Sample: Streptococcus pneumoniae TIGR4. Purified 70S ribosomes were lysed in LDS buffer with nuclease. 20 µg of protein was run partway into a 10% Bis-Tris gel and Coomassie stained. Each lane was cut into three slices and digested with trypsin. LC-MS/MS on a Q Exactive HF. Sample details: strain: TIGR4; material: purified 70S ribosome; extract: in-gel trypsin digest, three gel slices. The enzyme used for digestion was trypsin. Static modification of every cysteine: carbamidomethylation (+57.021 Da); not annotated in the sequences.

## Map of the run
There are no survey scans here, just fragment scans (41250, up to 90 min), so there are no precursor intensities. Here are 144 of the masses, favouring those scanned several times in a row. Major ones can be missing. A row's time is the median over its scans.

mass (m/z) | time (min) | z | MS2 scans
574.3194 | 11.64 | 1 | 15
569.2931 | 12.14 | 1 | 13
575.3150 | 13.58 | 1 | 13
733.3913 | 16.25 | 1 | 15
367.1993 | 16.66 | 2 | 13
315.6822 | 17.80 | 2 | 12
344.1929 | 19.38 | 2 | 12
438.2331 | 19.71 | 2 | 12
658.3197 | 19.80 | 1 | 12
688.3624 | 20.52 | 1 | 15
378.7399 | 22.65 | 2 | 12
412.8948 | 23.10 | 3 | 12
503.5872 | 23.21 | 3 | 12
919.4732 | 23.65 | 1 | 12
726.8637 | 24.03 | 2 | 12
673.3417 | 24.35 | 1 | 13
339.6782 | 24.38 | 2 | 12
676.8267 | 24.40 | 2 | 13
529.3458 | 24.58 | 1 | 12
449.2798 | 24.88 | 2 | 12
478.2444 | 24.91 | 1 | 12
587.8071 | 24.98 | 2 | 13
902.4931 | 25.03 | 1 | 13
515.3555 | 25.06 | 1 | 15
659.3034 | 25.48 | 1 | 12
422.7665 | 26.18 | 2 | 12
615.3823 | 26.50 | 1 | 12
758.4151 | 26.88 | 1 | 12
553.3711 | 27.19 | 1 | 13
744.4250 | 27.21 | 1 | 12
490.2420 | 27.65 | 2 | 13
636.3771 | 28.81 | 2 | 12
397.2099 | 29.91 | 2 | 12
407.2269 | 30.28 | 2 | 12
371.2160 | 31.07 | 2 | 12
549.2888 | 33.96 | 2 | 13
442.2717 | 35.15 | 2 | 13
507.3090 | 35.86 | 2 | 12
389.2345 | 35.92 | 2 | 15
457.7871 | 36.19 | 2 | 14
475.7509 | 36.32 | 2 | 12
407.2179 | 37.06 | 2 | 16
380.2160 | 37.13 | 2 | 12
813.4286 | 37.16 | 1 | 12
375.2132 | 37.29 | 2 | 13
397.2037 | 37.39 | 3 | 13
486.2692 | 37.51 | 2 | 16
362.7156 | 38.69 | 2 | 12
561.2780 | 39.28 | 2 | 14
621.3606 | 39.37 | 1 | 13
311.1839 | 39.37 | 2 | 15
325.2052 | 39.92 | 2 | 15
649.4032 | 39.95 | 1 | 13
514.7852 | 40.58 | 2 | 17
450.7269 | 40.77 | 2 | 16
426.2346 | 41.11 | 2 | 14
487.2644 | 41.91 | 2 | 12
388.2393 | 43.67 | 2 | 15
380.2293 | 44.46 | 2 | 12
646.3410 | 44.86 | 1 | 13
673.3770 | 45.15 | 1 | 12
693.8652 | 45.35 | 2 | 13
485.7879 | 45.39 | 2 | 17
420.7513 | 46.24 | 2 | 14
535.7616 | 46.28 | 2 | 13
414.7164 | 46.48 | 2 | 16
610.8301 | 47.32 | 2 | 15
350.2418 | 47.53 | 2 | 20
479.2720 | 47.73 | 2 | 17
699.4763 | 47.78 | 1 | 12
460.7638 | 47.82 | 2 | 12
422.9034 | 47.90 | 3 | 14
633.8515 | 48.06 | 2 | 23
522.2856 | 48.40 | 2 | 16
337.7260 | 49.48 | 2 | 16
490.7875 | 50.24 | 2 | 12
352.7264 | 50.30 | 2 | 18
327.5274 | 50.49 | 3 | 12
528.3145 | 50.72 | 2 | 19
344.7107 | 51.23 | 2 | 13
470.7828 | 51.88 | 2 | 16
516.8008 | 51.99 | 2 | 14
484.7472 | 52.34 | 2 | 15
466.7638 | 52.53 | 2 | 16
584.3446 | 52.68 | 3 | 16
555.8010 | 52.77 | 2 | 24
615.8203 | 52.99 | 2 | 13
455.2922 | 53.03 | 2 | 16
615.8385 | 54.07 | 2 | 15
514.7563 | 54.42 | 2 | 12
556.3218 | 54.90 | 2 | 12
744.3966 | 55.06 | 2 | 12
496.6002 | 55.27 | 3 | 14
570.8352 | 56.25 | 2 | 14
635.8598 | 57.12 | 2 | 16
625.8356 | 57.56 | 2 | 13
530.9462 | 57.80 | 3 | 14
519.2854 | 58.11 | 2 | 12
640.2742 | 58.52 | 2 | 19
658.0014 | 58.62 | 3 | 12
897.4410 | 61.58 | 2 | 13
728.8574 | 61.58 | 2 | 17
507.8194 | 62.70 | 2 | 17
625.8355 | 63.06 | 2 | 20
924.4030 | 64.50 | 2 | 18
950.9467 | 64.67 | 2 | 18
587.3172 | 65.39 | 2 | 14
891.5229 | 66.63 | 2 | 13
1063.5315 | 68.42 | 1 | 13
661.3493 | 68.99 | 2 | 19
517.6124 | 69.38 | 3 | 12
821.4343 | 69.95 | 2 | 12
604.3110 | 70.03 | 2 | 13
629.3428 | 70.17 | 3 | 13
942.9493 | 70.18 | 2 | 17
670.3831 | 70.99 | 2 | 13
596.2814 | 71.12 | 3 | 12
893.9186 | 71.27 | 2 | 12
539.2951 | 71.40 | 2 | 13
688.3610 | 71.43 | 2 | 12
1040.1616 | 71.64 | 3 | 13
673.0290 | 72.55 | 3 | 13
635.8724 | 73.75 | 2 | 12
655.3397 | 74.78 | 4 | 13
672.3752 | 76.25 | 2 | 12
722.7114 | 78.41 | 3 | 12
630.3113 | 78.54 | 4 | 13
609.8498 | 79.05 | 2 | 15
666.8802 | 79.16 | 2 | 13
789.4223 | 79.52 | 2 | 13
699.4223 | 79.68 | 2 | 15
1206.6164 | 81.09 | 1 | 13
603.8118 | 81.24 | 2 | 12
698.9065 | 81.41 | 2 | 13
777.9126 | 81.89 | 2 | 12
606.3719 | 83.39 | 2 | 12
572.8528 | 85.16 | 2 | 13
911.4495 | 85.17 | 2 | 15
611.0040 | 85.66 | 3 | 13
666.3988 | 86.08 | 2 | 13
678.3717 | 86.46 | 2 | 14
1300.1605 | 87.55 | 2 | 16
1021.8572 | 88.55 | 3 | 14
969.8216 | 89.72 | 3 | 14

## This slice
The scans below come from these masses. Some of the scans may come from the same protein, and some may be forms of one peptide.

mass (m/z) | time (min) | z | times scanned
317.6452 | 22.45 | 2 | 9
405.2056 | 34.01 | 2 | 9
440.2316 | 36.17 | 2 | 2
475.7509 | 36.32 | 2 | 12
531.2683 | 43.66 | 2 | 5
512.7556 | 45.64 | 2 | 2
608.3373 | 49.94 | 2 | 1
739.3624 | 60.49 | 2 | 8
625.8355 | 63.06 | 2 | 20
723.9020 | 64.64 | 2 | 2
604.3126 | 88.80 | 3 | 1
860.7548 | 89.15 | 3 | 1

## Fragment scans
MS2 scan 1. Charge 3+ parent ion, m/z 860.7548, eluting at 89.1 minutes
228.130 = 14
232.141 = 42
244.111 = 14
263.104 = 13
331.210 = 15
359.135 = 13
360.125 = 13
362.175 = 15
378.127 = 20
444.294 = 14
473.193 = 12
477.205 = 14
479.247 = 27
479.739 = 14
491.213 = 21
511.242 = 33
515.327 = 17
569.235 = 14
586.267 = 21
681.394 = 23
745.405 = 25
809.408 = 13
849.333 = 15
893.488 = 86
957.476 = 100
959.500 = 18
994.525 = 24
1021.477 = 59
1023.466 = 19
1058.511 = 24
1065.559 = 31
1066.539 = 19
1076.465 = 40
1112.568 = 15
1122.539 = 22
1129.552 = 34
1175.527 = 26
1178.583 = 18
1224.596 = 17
Candidate: INDGWLDFDVVIATPDM(+15.99)M(+15.99)ALVGR (confidence 90%)
Source protein: Large ribosomal subunit protein uL1 (rplA, P66095)
Peak identities: 232.141 [y2] | 331.210 [y3] | 359.135 [internal DGW] | 360.125 [internal PDM(+15.99)] | 378.127 [internal DFD] | 444.294 [y4] | 479.247 [y9-CH4SO^2] | 491.213 [internal LDFD] | 511.242 [y9^2] | 515.327 [y5] | 569.235 [b5-NH3] | 586.267 [b5] | 745.405 [y7-CH4SO] | 809.408 [y7] | 957.476 [y9-CH4SO] | 1021.477 [y9] | 1076.465 [b9] | 1122.539 [y10] | 1175.527 [b10]

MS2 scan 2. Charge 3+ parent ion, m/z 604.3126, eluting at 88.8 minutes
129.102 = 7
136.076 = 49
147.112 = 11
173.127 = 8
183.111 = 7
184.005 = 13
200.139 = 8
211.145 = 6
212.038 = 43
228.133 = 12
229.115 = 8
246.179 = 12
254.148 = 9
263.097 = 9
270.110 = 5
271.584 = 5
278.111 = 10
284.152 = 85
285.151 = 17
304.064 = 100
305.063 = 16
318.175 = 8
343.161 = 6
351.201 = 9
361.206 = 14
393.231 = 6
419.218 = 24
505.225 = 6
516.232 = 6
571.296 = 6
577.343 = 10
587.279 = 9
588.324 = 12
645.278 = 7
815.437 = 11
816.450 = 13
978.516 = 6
Candidate: FDATVEVAYNLNIDVK (confidence 90%)
Source protein: Large ribosomal subunit protein uL1 (rplA, P66095)
Peak identities: 129.102 [y1-H2O] | 136.076 [Y immonium] | 147.112 [y1] | 246.179 [y2] | 263.097 [b2] | 361.206 [y3] | 571.296 [y5-NH3] | 588.324 [y5] | 645.278 [b6-H2O] | 978.516 [y8]

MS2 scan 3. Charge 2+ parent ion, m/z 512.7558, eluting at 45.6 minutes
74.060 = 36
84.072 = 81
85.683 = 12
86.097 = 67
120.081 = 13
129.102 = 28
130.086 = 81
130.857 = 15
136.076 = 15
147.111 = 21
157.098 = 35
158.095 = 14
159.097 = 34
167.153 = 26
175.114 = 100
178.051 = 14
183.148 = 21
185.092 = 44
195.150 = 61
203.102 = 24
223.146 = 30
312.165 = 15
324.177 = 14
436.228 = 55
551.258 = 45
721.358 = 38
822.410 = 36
Candidate: TTTGLDFNR (confidence 99%)
Source protein: DNA repair protein RadA (radA, Q8DRP0)
Peak identities: 74.060 [a1] | 86.097 [L/I immonium] | 120.081 [F immonium] | 158.095 [y1-NH3] | 185.092 [b2-H2O] | 203.102 [b2] | 436.228 [y3] | 551.258 [y4] | 721.358 [y6] | 822.410 [y7]

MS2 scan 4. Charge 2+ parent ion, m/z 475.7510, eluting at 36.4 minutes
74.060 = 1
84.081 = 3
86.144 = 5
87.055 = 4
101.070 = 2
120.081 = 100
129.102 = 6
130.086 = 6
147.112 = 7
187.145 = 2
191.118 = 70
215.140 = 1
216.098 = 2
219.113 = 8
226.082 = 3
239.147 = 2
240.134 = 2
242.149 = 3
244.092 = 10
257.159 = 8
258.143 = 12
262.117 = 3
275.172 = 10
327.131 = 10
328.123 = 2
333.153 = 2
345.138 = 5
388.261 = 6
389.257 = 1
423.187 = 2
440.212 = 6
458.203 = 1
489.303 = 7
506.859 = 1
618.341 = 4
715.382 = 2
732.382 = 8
Candidate: AFNETIQK (confidence 99%)
Source protein: Large ribosomal subunit protein uL1 (rplA, P66095)
Peak identities: 74.060 [T immonium] | 84.081 [K-NH3 immonium] | 87.055 [N immonium] | 101.070 [Q immonium] | 120.081 [F immonium] | 129.102 [y1-H2O] | 130.086 [y1-NH3] | 147.112 [y1] | 187.145 [internal TI-CO] | 191.118 [a2] | 215.140 [internal TI] | 216.098 [internal NE-CO] | 219.113 [b2] | 226.082 [internal NE-H2O] | 242.149 [internal IQ] | 244.092 [internal NE] | 257.159 [y2-H2O] | 258.143 [y2-NH3] | 262.117 [internal FN] | 275.172 [y2] | 327.131 [internal NET-H2O] | 333.153 [b3] | 345.138 [internal NET] | 388.261 [y3] | 489.303 [y4] | 618.341 [y5] | 732.382 [y6]

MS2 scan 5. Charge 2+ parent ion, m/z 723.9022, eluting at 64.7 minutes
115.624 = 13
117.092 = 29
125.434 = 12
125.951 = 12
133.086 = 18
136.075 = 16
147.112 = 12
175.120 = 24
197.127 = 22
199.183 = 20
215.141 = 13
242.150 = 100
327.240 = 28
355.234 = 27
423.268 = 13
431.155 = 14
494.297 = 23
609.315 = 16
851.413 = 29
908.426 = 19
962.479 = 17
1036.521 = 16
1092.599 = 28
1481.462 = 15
Candidate: AGLLLQNQDAYLK (confidence 99%)
Source protein: DNA repair protein RadA (radA, Q8DRP0)
Peak identities: 136.075 [Y immonium] | 147.112 [y1] | 242.150 [b3] | 327.240 [a4] | 355.234 [b4] | 494.297 [y4] | 609.315 [y5] | 851.413 [y7]

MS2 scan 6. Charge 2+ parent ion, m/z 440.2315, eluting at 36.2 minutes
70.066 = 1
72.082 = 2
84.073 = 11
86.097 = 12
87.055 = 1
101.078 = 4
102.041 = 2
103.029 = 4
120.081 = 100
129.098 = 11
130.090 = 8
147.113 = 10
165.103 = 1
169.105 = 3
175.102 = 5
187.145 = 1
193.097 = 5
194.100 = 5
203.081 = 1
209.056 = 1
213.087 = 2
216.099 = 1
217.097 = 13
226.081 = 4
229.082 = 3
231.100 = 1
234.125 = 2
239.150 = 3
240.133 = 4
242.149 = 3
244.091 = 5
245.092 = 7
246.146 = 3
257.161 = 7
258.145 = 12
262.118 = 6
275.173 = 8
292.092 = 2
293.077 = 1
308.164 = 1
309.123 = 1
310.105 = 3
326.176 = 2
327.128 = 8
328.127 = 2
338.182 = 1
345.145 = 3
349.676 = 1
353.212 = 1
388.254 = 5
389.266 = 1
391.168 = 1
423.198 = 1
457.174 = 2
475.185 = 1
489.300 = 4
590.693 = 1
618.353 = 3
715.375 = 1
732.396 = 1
Against scan 4, this peptide measures about 71.04 Da lighter. Recurring here: scan 4's y1, y2, y3, y4, y5 and y6. Shifted by that mass: that scan's b3 to 262.118 (b2 here).
Candidate: FNETIQK (confidence 99%)
Source protein: Large ribosomal subunit protein uL1 (rplA, P66095)
Peak identities: 86.097 [L/I immonium] | 87.055 [N immonium] | 120.081 [F immonium] | 147.113 [y1] | 213.087 [internal ET-H2O] | 231.100 [internal ET] | 234.125 [a2] | 242.149 [internal IQ] | 245.092 [b2-NH3] | 257.161 [y2-H2O] | 258.145 [y2-NH3] | 262.118 [b2] | 275.173 [y2] | 327.128 [internal NET-H2O] | 345.145 [internal NET] | 388.254 [y3] | 391.168 [b3] | 475.185 [b4-NH3] | 489.300 [y4] | 618.353 [y5] | 715.375 [y6-NH3] | 732.396 [y6]

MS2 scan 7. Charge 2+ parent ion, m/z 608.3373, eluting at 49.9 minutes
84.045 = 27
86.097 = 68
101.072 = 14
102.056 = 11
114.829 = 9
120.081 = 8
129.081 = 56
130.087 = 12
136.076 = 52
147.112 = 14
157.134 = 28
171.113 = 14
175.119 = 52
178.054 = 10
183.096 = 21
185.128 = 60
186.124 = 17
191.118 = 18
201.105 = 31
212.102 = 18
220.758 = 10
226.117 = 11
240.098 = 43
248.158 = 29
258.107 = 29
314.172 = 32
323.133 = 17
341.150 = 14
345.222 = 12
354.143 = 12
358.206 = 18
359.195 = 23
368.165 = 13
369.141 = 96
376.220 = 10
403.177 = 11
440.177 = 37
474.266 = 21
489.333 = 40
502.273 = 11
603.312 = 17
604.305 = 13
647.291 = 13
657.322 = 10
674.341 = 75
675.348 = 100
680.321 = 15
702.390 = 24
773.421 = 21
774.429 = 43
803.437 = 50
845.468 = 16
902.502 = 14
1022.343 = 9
Candidate: LAEVTSINVNR (confidence 99%)
Source protein: DNA repair protein RadA (radA, Q8DRP0)
Peak identities: 84.045 [E-H2O immonium] | 86.097 [L/I immonium] | 102.056 [E immonium] | 157.134 [a2] | 175.119 [y1] | 185.128 [b2] | 314.172 [b3] | 502.273 [y4] | 702.390 [y6] | 803.437 [y7] | 902.502 [y8]

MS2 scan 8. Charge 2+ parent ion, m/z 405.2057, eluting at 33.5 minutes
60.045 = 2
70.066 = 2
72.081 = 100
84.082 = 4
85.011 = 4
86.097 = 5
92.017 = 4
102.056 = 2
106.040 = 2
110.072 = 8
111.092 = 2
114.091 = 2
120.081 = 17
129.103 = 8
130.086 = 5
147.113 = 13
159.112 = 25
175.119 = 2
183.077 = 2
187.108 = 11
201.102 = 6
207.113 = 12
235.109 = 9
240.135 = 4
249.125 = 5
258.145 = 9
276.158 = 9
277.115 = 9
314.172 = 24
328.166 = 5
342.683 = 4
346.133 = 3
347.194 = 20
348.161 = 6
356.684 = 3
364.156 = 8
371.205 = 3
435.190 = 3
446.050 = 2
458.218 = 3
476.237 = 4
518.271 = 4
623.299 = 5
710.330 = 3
Candidate: VSFEAEK (confidence 99%)
Source protein: Large ribosomal subunit protein uL1 (rplA, P66095)
Peak identities: 60.045 [S immonium] | 72.081 [V immonium] | 84.082 [K-NH3 immonium] | 102.056 [E immonium] | 120.081 [F immonium] | 129.103 [y1-H2O] | 130.086 [y1-NH3] | 147.113 [y1] | 159.112 [a2] | 187.108 [b2] | 207.113 [internal SF-CO] | 235.109 [internal SF] | 258.145 [y2-H2O] | 276.158 [y2] | 347.194 [y3] | 435.190 [internal SFEA] | 458.218 [y4-H2O] | 476.237 [y4] | 623.299 [y5] | 710.330 [y6]

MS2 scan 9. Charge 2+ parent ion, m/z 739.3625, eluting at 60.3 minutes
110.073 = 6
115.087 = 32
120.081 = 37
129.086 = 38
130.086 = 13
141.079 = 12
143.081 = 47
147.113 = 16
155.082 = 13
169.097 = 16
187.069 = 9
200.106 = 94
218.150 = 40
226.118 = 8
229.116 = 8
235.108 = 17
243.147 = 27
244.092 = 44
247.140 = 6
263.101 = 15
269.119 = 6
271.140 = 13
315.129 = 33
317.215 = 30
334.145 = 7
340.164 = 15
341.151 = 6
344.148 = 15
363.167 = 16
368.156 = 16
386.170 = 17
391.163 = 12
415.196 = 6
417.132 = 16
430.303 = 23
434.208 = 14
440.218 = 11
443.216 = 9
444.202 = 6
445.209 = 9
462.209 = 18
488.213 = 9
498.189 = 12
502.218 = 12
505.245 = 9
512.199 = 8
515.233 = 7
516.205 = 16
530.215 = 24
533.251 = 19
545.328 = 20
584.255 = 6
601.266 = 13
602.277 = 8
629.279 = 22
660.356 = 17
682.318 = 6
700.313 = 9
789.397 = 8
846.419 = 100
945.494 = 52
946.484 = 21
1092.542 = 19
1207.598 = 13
Candidate: AAGADFVGEDDLVAK (confidence 99%)
Source protein: Large ribosomal subunit protein uL1 (rplA, P66095)
Peak identities: 115.087 [a2] | 120.081 [F immonium] | 130.086 [y1-NH3] | 143.081 [b2] | 147.113 [y1] | 187.069 [internal AD] | 200.106 [b3] | 218.150 [y2] | 229.116 [internal DL] | 235.108 [internal DF-CO] | 243.147 [a4] | 244.092 [internal GAD] | 263.101 [internal DF] | 271.140 [b4] | 315.129 [internal AGAD] | 317.215 [y3] | 344.148 [internal DDL] | 368.156 [b5-H2O] | 386.170 [b5] | 391.163 [internal GADF] | 415.196 [y8-NH3^2] | 430.303 [y4] | 443.216 [internal DDLV] | 545.328 [y5] | 660.356 [y6] | 789.397 [y7] | 846.419 [y8] | 945.494 [y9] | 1092.542 [y10] | 1207.598 [y11]

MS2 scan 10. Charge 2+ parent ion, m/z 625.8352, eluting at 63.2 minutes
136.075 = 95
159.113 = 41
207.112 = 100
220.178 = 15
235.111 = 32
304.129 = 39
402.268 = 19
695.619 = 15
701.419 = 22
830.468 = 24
Candidate: AYSVEEAVALAK (confidence 90%)
Source protein: Large ribosomal subunit protein uL1 (rplA, P66095)
Peak identities: 136.075 [Y immonium] | 207.112 [a2] | 235.111 [b2] | 304.129 [b3-H2O] | 402.268 [y4] | 701.419 [y7] | 830.468 [y8]

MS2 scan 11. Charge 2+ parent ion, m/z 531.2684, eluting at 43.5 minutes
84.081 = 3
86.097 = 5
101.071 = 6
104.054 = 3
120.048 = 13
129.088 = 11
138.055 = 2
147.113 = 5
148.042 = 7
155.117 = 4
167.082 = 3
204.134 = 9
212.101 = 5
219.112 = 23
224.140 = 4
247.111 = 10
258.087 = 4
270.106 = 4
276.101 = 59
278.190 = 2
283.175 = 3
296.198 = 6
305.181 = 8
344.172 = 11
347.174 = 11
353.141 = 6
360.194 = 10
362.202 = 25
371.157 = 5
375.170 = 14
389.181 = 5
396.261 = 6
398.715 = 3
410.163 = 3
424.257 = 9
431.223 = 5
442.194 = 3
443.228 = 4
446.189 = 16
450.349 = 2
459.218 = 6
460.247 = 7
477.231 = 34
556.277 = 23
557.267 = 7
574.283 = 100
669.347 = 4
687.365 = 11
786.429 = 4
Candidate: GAM(+15.99)VLPN(+0.98)GTGK (confidence 99%)
Source protein: Large ribosomal subunit protein uL1 (rplA, P66095)
Peak identities: 84.081 [K-NH3 immonium] | 86.097 [L/I immonium] | 101.071 [a2] | 104.054 [M immonium] | 147.113 [y1] | 204.134 [y2] | 212.101 [b3-CH4SO] | 247.111 [internal M(+15.99)V] | 258.087 [b3-H2O] | 270.106 [internal PN(+0.98)G] | 276.101 [b3] | 305.181 [y3] | 347.174 [a4] | 360.194 [internal M(+15.99)VL] | 362.202 [y4] | 371.157 [internal PN(+0.98)GT] | 375.170 [b4] | 424.257 [b5-CH4SO] | 459.218 [y5-H2O] | 477.231 [y5] | 556.277 [y6-H2O] | 574.283 [y6] | 687.365 [y7] | 786.429 [y8]

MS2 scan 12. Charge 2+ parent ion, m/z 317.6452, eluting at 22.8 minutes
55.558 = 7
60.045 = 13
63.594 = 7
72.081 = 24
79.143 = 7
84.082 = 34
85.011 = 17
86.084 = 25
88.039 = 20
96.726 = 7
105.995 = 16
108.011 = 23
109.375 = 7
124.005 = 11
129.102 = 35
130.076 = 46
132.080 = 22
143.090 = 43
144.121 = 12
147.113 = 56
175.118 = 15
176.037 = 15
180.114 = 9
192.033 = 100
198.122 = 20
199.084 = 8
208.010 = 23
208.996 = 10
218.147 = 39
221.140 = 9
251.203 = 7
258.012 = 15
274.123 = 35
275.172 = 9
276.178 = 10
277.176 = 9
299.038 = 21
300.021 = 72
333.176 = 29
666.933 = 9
Candidate: none found

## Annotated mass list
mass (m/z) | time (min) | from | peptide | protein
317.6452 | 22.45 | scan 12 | unknown | -
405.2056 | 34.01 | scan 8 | VSFEAEK | rplA
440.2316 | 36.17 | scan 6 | FNETIQK | rplA
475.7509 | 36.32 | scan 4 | AFNETIQK | rplA
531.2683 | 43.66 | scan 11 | GAM(+15.99)VLPN(+0.98)GTGK | rplA
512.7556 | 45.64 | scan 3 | TTTGLDFNR | radA
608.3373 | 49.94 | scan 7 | LAEVTSINVNR | radA
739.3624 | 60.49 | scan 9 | AAGADFVGEDDLVAK | rplA
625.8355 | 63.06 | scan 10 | AYSVEEAVALAK | rplA
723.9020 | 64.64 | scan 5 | AGLLLQNQDAYLK | radA
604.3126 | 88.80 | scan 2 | FDATVEVAYNLNIDVK | rplA
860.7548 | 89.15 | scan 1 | INDGWLDFDVVIATPDM(+15.99)M(+15.99)ALVGR | rplA

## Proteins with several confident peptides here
- Scans 1, 2, 4, 6, 8, 9, 10 and 11: 8 peptides of Large ribosomal subunit protein uL1 (rplA, P66095). These scans cover residues 20-31, 38-53, 61-71, 89-126, 178-184 and 191-198 of its 229 residues.
- Scans 3, 5 and 7: 3 peptides of DNA repair protein RadA (radA, Q8DRP0). These scans cover residues 26-36, 289-297 and 309-321 of its 420 residues.